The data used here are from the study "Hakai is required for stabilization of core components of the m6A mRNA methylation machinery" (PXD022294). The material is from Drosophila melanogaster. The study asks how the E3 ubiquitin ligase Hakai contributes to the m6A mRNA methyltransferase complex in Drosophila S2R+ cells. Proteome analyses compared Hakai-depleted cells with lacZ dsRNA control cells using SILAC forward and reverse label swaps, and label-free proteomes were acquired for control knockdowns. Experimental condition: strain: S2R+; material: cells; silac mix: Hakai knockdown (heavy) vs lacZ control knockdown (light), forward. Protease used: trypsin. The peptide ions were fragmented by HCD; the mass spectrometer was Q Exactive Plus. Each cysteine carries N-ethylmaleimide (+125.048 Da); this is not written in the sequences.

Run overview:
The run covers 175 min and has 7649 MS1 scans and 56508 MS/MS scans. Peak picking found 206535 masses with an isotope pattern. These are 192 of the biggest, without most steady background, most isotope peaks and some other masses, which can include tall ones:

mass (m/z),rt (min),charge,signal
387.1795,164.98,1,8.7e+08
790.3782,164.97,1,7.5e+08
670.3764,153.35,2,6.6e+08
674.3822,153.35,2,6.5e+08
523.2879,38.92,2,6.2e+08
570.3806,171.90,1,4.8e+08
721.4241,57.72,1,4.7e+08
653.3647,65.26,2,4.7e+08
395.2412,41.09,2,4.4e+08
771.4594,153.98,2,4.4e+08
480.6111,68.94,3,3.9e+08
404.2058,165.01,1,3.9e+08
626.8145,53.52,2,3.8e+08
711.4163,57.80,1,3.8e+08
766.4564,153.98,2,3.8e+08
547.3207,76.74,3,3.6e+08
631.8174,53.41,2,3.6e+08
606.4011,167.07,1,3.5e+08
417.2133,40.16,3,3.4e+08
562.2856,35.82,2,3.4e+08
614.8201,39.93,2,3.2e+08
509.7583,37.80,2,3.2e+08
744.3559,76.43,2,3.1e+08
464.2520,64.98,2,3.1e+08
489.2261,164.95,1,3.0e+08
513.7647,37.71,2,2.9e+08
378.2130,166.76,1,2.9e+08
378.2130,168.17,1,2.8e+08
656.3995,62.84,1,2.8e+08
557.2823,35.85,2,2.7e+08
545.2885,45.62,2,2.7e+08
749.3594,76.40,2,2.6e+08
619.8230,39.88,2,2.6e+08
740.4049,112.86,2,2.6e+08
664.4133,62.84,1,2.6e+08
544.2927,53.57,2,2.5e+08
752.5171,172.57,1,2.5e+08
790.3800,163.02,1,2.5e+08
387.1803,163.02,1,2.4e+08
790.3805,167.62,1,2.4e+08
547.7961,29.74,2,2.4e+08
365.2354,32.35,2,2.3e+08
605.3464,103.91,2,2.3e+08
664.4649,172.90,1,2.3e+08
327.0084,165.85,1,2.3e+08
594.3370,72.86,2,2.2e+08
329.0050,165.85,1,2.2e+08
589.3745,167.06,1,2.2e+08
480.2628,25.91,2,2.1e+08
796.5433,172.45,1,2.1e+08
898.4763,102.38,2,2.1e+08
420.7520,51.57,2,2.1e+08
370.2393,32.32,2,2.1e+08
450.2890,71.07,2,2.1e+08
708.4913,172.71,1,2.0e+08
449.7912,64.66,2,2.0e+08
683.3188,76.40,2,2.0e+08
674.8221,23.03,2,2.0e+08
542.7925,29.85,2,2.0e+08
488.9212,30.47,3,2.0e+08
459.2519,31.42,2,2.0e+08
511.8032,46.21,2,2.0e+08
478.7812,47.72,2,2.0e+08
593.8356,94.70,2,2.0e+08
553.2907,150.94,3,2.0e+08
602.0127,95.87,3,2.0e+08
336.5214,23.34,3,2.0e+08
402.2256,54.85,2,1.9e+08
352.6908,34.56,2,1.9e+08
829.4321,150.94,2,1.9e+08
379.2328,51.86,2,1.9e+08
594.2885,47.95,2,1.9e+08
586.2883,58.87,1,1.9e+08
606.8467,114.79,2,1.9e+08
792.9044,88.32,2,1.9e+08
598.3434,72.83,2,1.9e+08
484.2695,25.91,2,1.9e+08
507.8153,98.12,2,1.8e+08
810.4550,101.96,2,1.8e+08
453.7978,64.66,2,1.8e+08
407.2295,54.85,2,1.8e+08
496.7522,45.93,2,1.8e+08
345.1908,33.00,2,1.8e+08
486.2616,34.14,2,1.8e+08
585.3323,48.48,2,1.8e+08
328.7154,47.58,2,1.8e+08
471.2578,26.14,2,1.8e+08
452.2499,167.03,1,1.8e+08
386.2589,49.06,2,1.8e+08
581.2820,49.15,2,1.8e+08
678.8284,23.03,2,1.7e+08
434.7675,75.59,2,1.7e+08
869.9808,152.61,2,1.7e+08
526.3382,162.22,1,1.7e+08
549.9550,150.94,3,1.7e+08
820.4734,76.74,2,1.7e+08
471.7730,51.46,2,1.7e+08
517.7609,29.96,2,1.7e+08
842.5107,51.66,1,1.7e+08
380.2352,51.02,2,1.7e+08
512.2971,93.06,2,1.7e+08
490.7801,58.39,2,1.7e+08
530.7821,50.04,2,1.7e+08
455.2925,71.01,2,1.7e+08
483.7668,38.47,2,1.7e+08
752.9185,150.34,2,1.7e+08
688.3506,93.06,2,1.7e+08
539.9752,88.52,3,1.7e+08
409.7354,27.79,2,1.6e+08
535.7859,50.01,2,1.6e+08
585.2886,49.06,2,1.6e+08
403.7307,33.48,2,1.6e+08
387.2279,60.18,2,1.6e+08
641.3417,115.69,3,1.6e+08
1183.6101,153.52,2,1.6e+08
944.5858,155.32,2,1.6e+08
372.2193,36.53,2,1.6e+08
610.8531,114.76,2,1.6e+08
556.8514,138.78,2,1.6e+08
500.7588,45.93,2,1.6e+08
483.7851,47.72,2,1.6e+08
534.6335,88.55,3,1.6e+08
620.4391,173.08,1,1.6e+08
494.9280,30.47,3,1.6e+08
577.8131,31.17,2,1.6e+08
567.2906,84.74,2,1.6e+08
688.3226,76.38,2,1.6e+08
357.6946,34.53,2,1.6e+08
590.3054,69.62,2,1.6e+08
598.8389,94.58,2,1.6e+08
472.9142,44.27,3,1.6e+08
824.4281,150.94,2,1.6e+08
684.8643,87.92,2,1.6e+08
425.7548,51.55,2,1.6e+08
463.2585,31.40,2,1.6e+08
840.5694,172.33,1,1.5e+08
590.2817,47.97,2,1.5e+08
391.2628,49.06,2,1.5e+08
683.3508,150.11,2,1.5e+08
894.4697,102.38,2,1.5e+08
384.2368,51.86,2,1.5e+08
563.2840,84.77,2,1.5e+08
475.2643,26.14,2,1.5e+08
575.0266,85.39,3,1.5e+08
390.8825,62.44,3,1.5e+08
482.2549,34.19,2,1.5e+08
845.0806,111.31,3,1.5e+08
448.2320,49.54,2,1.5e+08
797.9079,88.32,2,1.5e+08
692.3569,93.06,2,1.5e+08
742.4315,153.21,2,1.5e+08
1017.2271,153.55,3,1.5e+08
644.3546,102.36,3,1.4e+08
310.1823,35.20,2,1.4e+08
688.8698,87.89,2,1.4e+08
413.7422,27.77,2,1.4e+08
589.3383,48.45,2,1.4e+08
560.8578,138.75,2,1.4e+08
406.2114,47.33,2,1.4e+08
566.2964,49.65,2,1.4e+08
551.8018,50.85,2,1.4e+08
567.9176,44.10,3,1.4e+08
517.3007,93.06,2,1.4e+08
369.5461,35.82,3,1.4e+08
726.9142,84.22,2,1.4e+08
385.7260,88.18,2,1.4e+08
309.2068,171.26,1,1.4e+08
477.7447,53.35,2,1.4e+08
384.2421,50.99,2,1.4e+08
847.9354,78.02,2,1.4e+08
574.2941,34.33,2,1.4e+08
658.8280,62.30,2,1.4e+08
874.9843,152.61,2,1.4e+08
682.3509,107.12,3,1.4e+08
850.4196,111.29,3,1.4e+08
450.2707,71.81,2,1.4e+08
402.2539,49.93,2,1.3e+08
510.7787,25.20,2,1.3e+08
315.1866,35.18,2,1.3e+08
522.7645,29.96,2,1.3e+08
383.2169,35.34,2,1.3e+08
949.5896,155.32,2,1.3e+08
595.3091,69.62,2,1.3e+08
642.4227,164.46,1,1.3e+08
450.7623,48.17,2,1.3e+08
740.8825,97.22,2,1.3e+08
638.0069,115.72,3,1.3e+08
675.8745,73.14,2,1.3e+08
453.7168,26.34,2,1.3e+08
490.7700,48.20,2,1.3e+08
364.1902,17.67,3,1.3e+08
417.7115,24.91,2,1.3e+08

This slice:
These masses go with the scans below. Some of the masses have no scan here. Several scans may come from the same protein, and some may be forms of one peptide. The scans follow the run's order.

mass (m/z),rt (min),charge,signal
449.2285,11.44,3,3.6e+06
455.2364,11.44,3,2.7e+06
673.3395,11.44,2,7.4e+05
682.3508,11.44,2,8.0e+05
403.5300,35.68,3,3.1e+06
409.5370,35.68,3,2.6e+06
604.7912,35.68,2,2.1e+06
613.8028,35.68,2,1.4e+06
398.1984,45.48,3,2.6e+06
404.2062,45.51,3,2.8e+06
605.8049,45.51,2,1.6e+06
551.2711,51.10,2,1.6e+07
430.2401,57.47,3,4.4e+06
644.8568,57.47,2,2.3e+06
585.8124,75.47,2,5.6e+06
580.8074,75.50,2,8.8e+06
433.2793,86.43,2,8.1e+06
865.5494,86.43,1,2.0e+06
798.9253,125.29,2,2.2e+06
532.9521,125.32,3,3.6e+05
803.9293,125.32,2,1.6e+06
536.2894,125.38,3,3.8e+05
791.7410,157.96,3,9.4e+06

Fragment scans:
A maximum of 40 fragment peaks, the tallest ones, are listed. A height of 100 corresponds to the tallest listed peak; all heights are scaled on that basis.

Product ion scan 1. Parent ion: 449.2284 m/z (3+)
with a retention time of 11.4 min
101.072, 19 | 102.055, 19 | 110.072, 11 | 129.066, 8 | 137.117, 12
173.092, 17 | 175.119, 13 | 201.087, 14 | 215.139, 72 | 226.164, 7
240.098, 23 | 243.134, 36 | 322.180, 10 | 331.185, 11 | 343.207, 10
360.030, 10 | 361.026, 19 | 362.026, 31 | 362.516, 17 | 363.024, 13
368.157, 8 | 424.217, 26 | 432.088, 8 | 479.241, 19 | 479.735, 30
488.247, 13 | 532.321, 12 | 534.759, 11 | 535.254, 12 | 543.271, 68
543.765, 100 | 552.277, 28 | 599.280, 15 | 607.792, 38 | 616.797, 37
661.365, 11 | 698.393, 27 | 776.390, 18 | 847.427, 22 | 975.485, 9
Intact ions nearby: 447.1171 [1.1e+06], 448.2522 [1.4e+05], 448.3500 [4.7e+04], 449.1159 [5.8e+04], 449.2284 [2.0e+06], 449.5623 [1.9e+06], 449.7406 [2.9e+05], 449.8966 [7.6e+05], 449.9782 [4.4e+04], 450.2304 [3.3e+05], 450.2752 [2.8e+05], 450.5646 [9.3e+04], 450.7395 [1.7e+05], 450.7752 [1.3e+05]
Best candidate: LEQQADETQKR (prob. 99%)
Interpreted peaks:
101.07: imm Q
102.06: imm E
175.12: y1
215.14: a2
243.13: b2
322.18: y5-H2O 2+
331.19: y5 2+
424.22: y7 2+
479.24: y8-H2O 2+
479.74: y8-NH3 2+
488.25: y8 2+
532.32: y4
543.27: y9-H2O 2+
543.77: y9-NH3 2+
552.28: y9 2+
607.79: y10-H2O 2+
616.80: y10 2+
661.37: y5
776.39: y6
847.43: y7
975.49: y8

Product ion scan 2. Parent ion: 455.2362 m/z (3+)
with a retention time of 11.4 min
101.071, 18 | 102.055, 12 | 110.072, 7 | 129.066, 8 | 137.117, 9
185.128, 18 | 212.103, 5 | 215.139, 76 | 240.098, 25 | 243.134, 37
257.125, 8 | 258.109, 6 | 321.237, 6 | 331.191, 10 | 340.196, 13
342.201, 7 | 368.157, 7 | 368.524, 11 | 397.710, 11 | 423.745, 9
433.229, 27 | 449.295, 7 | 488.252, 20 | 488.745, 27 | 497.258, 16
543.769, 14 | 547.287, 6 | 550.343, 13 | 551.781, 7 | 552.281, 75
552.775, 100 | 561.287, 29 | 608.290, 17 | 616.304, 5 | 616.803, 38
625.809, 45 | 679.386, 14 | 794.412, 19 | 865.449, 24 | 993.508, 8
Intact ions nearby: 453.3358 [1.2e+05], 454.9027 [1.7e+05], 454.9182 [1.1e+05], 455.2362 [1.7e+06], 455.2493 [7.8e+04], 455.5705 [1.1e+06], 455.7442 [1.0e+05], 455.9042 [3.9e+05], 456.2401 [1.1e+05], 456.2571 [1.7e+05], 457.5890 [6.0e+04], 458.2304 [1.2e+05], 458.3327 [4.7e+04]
Relative to scan 1, the neutral mass is about 18.02 Da heavier. The peaks in common include scan 1's b2. Shifted by that mass, divided by the ion's charge: that scan's y4 to 550.34, y5 to 679.39, y5 2+ to 340.20, y6 to 794.41, y7 to 865.45.
Best candidate: LEQQADETQK[Label:13C(6)15N(2)]R[Label:13C(6)15N(4)] (prob. 99%)
Interpreted peaks:
101.07: imm Q
102.06: imm E
185.13: y1
215.14: a2
240.10: int. EQ-H2O
243.13: b2
257.13: int. QQ
258.11: int. EQ
321.24: y2
331.19: y5-H2O 2+
340.20: y5 2+
397.71: y6 2+
433.23: y7 2+
449.30: y3
488.25: y8-H2O 2+
488.75: y8-NH3 2+
497.26: y8 2+
550.34: y4
552.28: b5-H2O
552.78: y9-NH3 2+
561.29: y9 2+
616.80: y10-H2O 2+
625.81: y10 2+
679.39: y5
794.41: y6
865.45: y7
993.51: y8

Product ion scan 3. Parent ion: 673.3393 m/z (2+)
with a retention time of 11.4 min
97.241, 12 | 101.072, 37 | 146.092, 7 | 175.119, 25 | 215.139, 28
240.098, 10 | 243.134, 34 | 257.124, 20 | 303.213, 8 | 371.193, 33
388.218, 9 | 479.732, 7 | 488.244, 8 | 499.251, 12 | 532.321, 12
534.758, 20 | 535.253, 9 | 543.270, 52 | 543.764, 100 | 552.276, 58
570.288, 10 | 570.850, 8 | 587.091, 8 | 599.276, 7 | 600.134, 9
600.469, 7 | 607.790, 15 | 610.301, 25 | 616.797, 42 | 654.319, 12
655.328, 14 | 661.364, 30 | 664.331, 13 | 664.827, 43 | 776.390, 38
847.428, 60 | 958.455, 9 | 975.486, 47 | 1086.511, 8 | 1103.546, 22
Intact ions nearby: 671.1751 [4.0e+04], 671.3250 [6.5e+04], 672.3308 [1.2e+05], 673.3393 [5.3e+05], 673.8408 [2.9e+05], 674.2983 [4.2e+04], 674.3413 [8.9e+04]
The same neutral mass as scan 1, in a different charge state and at about the same time. Recurring here: scan 1's y4, y5, y6, y7, y8, y8 2+, y9 2+ and y10 2+.
Best candidate: LEQQADETQKR (prob. 99%)
Interpreted peaks:
101.07: imm Q
175.12: y1
215.14: a2
243.13: b2
257.12: int. QQ
303.21: y2
371.19: b3
479.73: y8-NH3 2+
488.24: y8 2+
499.25: b4
532.32: y4
543.27: y9-H2O 2+
543.76: y9-NH3 2+
552.28: y9 2+
570.29: b5
607.79: y10-H2O 2+
616.80: y10 2+
661.36: y5
664.33: parent-H2O 2+
664.83: parent-NH3 2+
776.39: y6
847.43: y7
958.46: y8-NH3
975.49: y8
1086.51: y9-NH3
1103.55: y9

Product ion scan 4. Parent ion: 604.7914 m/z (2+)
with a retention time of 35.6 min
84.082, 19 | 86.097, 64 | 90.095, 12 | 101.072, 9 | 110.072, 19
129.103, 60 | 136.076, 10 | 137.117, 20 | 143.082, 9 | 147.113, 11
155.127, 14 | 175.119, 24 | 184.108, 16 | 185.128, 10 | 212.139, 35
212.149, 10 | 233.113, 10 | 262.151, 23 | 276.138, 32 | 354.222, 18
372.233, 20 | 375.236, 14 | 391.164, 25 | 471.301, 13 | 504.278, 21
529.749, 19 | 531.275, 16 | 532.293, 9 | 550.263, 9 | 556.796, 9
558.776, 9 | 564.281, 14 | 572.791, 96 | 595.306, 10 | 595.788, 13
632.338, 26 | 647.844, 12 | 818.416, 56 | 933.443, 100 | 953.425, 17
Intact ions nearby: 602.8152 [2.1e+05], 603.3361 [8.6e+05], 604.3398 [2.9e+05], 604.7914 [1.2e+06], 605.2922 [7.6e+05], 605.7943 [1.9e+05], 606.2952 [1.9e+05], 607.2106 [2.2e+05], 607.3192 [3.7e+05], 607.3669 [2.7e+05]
Best candidate: M[Oxidation]KDWQEISR (prob. 99%)
Interpreted peaks:
84.08: imm K-NH3
86.10: imm L/I
101.07: imm Q
175.12: y1
212.14: b2-CH4SO
262.15: y2
276.14: b2
375.24: y3
391.16: b3
504.28: y4
531.28: y8 2+
572.79: parent-CH4SO 2+
595.79: parent-H2O 2+
632.34: y5
818.42: y6
933.44: y7

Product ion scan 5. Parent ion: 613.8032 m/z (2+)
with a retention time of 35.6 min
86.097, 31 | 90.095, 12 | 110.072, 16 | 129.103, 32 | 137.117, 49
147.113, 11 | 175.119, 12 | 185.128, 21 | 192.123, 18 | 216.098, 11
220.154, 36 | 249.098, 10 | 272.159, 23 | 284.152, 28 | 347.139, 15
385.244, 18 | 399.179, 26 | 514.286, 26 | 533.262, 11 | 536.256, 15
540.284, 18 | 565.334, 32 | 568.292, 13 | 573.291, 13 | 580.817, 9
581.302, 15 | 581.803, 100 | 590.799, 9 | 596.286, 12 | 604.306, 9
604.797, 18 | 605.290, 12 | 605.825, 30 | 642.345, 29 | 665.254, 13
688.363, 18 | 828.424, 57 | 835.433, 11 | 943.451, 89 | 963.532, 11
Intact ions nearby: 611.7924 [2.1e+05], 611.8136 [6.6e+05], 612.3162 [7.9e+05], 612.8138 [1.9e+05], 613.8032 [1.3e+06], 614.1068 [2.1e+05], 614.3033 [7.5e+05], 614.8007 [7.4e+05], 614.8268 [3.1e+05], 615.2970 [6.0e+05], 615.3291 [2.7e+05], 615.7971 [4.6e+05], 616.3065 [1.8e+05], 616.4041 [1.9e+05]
Best candidate: M[Oxidation]K[Label:13C(6)15N(2)]DWQEISR[Label:13C(6)15N(4)] (prob. 99%)
Interpreted peaks:
86.10: imm L/I
185.13: y1
220.15: b2-CH4SO
272.16: y2
284.15: b2
385.24: y3
399.18: b3
514.29: y4
540.28: y8 2+
581.80: parent-CH4SO 2+
604.80: parent-H2O 2+
605.29: parent-NH3 2+
642.35: y5
828.42: y6
943.45: y7

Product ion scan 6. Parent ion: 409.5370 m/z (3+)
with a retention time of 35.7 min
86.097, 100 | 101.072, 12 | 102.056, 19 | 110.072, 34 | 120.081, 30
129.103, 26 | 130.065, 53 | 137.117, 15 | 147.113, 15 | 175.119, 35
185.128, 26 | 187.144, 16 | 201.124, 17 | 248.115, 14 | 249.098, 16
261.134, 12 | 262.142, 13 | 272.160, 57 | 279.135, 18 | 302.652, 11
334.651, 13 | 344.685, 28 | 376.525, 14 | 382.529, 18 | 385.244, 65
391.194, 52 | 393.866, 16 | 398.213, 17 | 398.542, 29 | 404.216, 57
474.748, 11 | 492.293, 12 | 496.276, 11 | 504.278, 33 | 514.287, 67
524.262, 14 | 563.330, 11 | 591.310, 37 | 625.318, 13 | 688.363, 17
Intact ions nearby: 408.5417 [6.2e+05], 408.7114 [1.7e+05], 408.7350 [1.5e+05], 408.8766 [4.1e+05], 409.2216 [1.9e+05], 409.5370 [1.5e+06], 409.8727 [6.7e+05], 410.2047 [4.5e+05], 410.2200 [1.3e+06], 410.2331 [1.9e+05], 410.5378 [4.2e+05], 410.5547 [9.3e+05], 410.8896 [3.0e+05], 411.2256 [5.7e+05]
The same neutral mass as scan 5, at another charge and at about the same time. The peaks in common include scan 5's y1, y2, y3 and y4.
Best candidate: M[Oxidation]K[Label:13C(6)15N(2)]DWQEISR[Label:13C(6)15N(4)] (prob. 65%); MK[Label:13C(6)15N(2)]DW[Oxidation]QEISR[Label:13C(6)15N(4)] (prob. 30%)
These differ only in where the modification sits.
Interpreted peaks for the leading candidate:
86.10: imm L/I
101.07: imm Q
102.06: imm E
185.13: y1
272.16: y2
385.24: y3
496.28: y4-H2O
514.29: y4
625.32: y5-NH3

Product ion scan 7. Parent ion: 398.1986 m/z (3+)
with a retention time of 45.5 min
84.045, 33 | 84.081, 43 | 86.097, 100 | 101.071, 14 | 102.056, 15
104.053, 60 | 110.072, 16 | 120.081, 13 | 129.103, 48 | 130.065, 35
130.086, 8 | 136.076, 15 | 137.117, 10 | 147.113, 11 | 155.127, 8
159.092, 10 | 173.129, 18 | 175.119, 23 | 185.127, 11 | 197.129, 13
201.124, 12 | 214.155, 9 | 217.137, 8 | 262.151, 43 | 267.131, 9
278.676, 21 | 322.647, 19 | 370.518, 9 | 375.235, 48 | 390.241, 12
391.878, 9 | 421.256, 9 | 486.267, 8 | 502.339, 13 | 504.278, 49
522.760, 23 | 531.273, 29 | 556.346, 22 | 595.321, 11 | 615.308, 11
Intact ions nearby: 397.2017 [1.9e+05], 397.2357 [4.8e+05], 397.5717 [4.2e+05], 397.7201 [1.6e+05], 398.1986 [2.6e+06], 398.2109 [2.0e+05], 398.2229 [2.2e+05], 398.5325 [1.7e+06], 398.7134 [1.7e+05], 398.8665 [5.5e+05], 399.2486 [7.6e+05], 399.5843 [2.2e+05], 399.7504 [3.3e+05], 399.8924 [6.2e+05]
Compared with scan 4, the neutral mass is about 15.99 Da lighter. The peaks in common include scan 4's y1, y2, y3, y4 and y8 2+.
Best candidate: MKDWQEISR (prob. 99%)
Interpreted peaks:
84.05: imm E-H2O
84.08: imm K-NH3
86.10: imm L/I
101.07: imm Q
102.06: imm E
104.05: imm M
159.09: imm W
173.13: int. IS-CO
175.12: y1
201.12: int. IS
262.15: y2
375.24: y3
486.27: y4-H2O
504.28: y4
522.76: y8-NH3 2+
531.27: y8 2+
615.31: y5-NH3

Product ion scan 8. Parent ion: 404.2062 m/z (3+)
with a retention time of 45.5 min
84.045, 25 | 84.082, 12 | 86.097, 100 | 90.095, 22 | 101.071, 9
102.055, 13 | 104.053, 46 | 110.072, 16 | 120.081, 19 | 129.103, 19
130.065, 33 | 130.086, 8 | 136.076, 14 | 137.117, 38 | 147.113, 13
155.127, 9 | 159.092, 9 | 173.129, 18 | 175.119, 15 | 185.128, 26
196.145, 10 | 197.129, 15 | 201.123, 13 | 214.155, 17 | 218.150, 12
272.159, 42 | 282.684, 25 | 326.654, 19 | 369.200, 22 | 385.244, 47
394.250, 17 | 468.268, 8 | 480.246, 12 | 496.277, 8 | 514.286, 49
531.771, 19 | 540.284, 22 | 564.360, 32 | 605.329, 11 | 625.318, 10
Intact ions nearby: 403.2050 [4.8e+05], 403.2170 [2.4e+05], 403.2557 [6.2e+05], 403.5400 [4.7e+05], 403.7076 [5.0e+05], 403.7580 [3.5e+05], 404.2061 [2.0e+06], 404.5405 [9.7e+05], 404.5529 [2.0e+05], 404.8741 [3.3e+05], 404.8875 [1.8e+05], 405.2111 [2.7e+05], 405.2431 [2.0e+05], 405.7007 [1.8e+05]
Relative to scan 5, the neutral mass is about 16.00 Da lighter. Recurring here: scan 5's y1, y2, y3, y4 and y8 2+.
Best candidate: MK[Label:13C(6)15N(2)]DWQEISR[Label:13C(6)15N(4)] (prob. 99%)
Interpreted peaks:
84.05: imm E-H2O
86.10: imm L/I
101.07: imm Q
102.06: imm E
104.05: imm M
159.09: imm W
173.13: int. IS-CO
185.13: y1
201.12: int. IS
272.16: y2
385.24: y3
496.28: y4-H2O
514.29: y4
531.77: y8-NH3 2+
540.28: y8 2+
625.32: y5-NH3

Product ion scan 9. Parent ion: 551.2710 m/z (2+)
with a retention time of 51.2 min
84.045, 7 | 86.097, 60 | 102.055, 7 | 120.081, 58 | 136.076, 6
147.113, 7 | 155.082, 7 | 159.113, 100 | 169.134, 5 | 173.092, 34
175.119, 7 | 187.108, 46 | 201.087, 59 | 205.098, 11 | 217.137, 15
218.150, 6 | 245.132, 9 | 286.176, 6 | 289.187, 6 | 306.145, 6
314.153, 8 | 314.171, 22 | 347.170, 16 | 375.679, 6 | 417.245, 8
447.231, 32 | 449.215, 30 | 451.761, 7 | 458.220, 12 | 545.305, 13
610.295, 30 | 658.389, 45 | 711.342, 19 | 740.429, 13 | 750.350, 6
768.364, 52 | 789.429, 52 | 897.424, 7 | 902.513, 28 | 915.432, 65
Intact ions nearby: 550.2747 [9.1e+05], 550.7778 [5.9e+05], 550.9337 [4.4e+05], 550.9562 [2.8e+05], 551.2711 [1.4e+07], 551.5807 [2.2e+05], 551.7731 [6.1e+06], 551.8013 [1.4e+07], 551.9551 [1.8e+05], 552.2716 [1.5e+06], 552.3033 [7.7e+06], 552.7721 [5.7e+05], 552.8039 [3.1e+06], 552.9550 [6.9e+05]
Best candidate: SVFGTYGSQR (prob. 99%)
Interpreted peaks:
84.05: imm Q-NH3
120.08: imm F
136.08: imm Y
159.11: a2
175.12: y1
187.11: b2
205.10: int. FG
306.15: int. FGT
347.17: y6-H2O 2+
375.68: y7-H2O 2+
447.23: y4
449.22: y8-H2O 2+
458.22: y8 2+
610.30: y5
711.34: y6
750.35: y7-H2O
768.36: y7
897.42: y8-H2O
915.43: y8
Further peaks fit a co-eluting peptide: AEIMLQQAAK (2+, m/z 551.80): y1 147.11, b2 201.09, y2 218.15, y3 289.19, b3 314.17, y4 417.25, y5 545.31, y6 658.39, y7 789.43, y8 902.51

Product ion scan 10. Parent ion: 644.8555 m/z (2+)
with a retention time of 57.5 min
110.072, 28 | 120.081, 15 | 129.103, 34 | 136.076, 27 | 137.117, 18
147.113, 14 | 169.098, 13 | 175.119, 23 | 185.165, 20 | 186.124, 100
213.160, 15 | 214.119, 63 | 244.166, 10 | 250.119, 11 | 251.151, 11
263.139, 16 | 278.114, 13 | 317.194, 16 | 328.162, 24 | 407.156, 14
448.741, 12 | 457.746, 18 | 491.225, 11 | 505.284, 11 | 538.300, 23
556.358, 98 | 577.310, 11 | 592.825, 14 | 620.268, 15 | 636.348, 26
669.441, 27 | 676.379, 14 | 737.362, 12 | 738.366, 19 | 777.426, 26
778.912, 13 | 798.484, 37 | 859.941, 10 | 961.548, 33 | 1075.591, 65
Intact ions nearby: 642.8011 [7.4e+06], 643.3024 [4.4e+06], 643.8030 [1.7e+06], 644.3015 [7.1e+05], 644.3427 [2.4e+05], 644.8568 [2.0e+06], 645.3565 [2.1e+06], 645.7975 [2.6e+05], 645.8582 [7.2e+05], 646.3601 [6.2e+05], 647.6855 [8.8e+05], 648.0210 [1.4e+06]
Best candidate: NVNYEIPGVRK (prob. 99%)
Interpreted peaks:
129.10: y1-H2O
136.08: imm Y
147.11: y1
186.12: a2
214.12: b2
250.12: int. NY-CO
278.11: int. NY
328.16: b3
407.16: int. NYE
491.23: b4
538.30: y9 2+
556.36: y5
620.27: b5
636.35: parent-NH3 2+
669.44: y6
798.48: y7
961.55: y8
1075.59: y9

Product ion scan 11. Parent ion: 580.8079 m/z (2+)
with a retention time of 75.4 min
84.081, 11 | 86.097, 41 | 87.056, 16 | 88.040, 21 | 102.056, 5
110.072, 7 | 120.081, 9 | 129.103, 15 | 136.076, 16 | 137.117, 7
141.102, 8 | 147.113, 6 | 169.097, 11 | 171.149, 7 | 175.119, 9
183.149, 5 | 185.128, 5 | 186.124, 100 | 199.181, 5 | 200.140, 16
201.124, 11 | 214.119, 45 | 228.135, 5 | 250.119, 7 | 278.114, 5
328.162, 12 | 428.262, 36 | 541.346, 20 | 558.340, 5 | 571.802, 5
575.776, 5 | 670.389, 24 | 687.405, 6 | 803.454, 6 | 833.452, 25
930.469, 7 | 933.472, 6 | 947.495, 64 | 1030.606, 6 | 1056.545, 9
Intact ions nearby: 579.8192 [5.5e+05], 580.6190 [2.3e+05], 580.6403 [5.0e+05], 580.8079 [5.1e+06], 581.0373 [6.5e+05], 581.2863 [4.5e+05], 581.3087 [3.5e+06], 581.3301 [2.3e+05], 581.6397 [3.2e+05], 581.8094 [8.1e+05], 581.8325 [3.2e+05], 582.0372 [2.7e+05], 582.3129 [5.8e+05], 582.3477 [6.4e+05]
Against scan 10, the neutral mass is about 128.10 Da lighter. Shared peaks include scan 10's b2 and b3. Shifted by that mass: that scan's y5 to 428.26 (y4 here), y6 to 541.35 (y5 here), y7 to 670.39 (y6 here), y8 to 833.45 (y7 here), y9 to 947.50 (y8 here).
Best candidate: NVNYEIPGVR (prob. 99%)
Interpreted peaks:
86.10: imm L/I
87.06: a1
102.06: imm E
136.08: imm Y
175.12: y1
186.12: a2
214.12: b2
250.12: int. NY-CO
278.11: int. NY
328.16: b3
428.26: y4
541.35: y5
571.80: parent-H2O 2+
670.39: y6
833.45: y7
930.47: y8-NH3
947.50: y8

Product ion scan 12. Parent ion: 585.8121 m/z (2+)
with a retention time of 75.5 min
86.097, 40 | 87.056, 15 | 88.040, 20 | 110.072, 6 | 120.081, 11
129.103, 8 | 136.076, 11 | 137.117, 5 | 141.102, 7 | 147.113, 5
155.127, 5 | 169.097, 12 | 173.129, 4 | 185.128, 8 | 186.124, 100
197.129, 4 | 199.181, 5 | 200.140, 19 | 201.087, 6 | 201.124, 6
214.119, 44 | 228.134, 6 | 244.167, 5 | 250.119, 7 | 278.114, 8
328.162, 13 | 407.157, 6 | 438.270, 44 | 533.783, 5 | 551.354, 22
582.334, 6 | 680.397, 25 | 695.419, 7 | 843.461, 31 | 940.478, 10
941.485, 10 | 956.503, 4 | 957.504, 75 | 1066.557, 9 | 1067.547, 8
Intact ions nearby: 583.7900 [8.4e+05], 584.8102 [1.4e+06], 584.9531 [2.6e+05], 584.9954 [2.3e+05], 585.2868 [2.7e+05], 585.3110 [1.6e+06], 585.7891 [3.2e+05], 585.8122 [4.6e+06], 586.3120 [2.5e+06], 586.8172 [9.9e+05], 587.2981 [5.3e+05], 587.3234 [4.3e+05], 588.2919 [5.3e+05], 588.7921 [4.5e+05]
Compared with scan 11, this peptide measures about 10.01 Da heavier. Recurring here: scan 11's b2 and b3. Shifted by that mass: scan 11's y1 to 185.13, y4 to 438.27, y5 to 551.35, y6 to 680.40, y7 to 843.46.
Best candidate: NVNYEIPGVR[Label:13C(6)15N(4)] (prob. 99%)
Interpreted peaks:
86.10: imm L/I
87.06: a1
136.08: imm Y
185.13: y1
186.12: a2
214.12: b2
250.12: int. NY-CO
278.11: int. NY
328.16: b3
407.16: int. NYE
438.27: y4
551.35: y5
680.40: y6
843.46: y7
940.48: y8-NH3
941.49: y8-NH3 iso1
957.50: y8

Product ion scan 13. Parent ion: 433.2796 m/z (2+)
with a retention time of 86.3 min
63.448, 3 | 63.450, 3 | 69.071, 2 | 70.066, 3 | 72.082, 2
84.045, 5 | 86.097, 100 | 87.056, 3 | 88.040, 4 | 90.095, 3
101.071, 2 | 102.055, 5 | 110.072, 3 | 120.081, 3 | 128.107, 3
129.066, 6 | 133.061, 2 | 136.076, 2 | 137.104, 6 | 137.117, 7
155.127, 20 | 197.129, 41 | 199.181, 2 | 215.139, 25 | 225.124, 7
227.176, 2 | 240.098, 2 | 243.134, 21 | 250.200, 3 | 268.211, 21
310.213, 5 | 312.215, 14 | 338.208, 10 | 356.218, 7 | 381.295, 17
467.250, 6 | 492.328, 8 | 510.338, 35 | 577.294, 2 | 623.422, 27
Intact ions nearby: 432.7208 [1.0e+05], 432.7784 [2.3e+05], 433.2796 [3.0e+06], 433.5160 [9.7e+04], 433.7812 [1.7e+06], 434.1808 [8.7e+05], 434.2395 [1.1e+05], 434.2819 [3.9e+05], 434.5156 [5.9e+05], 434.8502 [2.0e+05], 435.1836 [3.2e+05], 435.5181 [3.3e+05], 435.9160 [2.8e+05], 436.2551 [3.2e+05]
Best candidate: EIIEILK[Label:13C(6)15N(2)] (prob. 99%)
Interpreted peaks:
84.05: imm E-H2O
86.10: imm L/I
102.06: a1
137.12: y1-H2O
155.13: y1
199.18: int. II-CO
215.14: a2
225.12: b2-H2O
227.18: int. II
243.13: b2
250.20: y2-H2O
268.21: y2
312.22: y5 2+
338.21: b3-H2O
356.22: b3
381.30: y3
467.25: b4-H2O
492.33: y4-H2O
510.34: y4
623.42: y5

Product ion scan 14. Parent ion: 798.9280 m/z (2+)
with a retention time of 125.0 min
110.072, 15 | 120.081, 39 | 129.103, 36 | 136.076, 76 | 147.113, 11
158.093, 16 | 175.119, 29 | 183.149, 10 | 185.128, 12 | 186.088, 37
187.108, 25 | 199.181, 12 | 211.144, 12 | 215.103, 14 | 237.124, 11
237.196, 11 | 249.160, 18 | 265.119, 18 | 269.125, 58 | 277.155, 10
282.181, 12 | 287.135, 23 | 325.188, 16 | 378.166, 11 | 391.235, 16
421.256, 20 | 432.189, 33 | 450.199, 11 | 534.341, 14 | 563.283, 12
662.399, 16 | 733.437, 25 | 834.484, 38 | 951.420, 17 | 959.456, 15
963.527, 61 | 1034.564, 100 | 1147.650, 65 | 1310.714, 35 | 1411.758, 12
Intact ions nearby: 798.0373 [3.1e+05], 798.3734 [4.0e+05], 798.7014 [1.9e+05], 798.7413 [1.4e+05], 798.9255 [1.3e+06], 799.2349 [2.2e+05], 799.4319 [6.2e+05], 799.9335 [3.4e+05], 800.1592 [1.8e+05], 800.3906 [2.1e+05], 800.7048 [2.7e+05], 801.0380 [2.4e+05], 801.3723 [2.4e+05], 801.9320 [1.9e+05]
Best candidate: NATYLAETAQIFVR (prob. 99%)
Interpreted peaks:
120.08: imm F
136.08: imm Y
158.09: a2
175.12: y1
185.13: int. LA
186.09: b2
237.12: int. TY-CO
249.16: int. YL-CO
265.12: int. TY
269.13: b3-H2O
277.16: int. YL
287.14: b3
421.26: y3
432.19: b4-H2O
450.20: b4
534.34: y4
563.28: b5
662.40: y5
733.44: y6
834.48: y7
963.53: y8
1034.56: y9
1147.65: y10
1310.71: y11
1411.76: y12

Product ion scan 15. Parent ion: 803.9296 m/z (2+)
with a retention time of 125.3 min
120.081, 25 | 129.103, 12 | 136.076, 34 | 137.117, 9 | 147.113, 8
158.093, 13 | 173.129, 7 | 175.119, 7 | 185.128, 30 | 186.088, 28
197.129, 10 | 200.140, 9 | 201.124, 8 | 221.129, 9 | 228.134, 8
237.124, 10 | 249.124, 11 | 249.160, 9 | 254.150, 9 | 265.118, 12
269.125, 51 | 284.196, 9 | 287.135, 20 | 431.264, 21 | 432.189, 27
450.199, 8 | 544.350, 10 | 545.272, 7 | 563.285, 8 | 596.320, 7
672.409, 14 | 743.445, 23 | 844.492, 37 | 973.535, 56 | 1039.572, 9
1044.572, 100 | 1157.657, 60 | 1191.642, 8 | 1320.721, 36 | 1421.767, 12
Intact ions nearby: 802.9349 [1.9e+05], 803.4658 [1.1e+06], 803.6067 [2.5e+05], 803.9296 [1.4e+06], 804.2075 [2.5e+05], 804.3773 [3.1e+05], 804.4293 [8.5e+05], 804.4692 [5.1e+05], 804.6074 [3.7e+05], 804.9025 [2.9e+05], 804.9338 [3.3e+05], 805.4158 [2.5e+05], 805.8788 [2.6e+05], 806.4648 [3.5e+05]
Relative to scan 14, this peptide measures about 10.00 Da heavier. Shared peaks include that scan's b2, b3, b4 and b5. Moved by the same mass: that scan's y1 to 185.13, y3 to 431.26, y4 to 544.35, y5 to 672.41, y6 to 743.45.
Best candidate: NATYLAETAQIFVR[Label:13C(6)15N(4)] (prob. 99%)
Interpreted peaks:
120.08: imm F
136.08: imm Y
158.09: a2
185.13: y1
186.09: b2
237.12: int. TY-CO
265.12: int. TY
269.13: b3-H2O
284.20: y2
287.14: b3
431.26: y3
432.19: b4-H2O
450.20: b4
544.35: y4
545.27: b5-H2O
563.29: b5
672.41: y5
743.45: y6
844.49: y7
973.54: y8
1044.57: y9
1157.66: y10
1320.72: y11
1421.77: y12

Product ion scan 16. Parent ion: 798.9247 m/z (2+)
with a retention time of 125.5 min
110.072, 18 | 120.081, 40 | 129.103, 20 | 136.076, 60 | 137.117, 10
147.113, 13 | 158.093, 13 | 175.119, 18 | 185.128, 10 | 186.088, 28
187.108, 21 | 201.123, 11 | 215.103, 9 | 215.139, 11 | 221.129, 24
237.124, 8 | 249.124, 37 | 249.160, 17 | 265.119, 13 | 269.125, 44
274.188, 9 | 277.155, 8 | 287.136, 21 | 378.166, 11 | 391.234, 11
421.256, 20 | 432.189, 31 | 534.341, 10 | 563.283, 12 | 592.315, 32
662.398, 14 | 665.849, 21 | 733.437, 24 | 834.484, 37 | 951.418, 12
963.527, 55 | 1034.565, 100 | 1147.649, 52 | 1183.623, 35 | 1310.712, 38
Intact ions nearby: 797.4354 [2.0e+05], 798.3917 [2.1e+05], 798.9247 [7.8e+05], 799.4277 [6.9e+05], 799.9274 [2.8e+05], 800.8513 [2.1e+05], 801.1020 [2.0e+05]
Same precursor as scan 14 and at about the same time. Recurring here: scan 14's y4, y5, y6, y7, y8, y9, y10 and y11.
Best candidate: NATYLAETAQIFVR (prob. 99%)
Interpreted peaks:
120.08: imm F
136.08: imm Y
158.09: a2
175.12: y1
185.13: int. LA
186.09: b2
237.12: int. TY-CO
249.16: int. YL-CO
265.12: int. TY
269.13: b3-H2O
274.19: y2
277.16: int. YL
287.14: b3
421.26: y3
432.19: b4-H2O
534.34: y4
563.28: b5
662.40: y5
733.44: y6
834.48: y7
963.53: y8
1034.57: y9
1147.65: y10
1310.71: y11

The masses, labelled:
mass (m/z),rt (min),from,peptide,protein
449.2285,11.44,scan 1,LEQQADETQKR,CG30291
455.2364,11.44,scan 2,LEQQADETQK[Label:13C(6)15N(2)]R[Label:13C(6)15N(4)],CG30291
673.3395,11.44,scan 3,LEQQADETQKR,CG30291
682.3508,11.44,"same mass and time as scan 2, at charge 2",LEQQADETQK[Label:13C(6)15N(2)]R[Label:13C(6)15N(4)],CG30291
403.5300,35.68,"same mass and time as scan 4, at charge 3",M[Oxidation]KDWQEISR,CG30291
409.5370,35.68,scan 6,M[Oxidation]K[Label:13C(6)15N(2)]DWQEISR[Label:13C(6)15N(4)] (site uncertain),CG30291
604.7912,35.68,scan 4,M[Oxidation]KDWQEISR,CG30291
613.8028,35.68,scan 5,M[Oxidation]K[Label:13C(6)15N(2)]DWQEISR[Label:13C(6)15N(4)],CG30291
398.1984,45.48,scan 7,MKDWQEISR,CG30291
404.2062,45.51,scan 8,MK[Label:13C(6)15N(2)]DWQEISR[Label:13C(6)15N(4)],CG30291
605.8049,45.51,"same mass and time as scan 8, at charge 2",MK[Label:13C(6)15N(2)]DWQEISR[Label:13C(6)15N(4)],CG30291
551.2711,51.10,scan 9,SVFGTYGSQR,CG30291
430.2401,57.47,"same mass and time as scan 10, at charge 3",NVNYEIPGVRK,CG30291
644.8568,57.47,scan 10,NVNYEIPGVRK,CG30291
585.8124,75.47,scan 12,NVNYEIPGVR[Label:13C(6)15N(4)],CG30291
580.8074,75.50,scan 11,NVNYEIPGVR,CG30291
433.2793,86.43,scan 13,EIIEILK[Label:13C(6)15N(2)],CG30291
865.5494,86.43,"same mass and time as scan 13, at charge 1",EIIEILK[Label:13C(6)15N(2)],CG30291
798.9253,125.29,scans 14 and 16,NATYLAETAQIFVR,CG30291
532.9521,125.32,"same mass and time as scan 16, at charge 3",NATYLAETAQIFVR,CG30291
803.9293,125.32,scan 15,NATYLAETAQIFVR[Label:13C(6)15N(4)],CG30291
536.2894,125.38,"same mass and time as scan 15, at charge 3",NATYLAETAQIFVR[Label:13C(6)15N(4)],CG30291
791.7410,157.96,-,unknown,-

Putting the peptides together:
- Scans 1, 2, 3, 4, 5, 6, 7, 8, 9, 10, 11, 12, 13, 14, 15 and 16: 7 peptides of CDK5RAP3 protein homolog (CG30291, Q95SK3). These scans cover residues 69-75, 83-101, 106-130 and 135-145 of its 509 residues.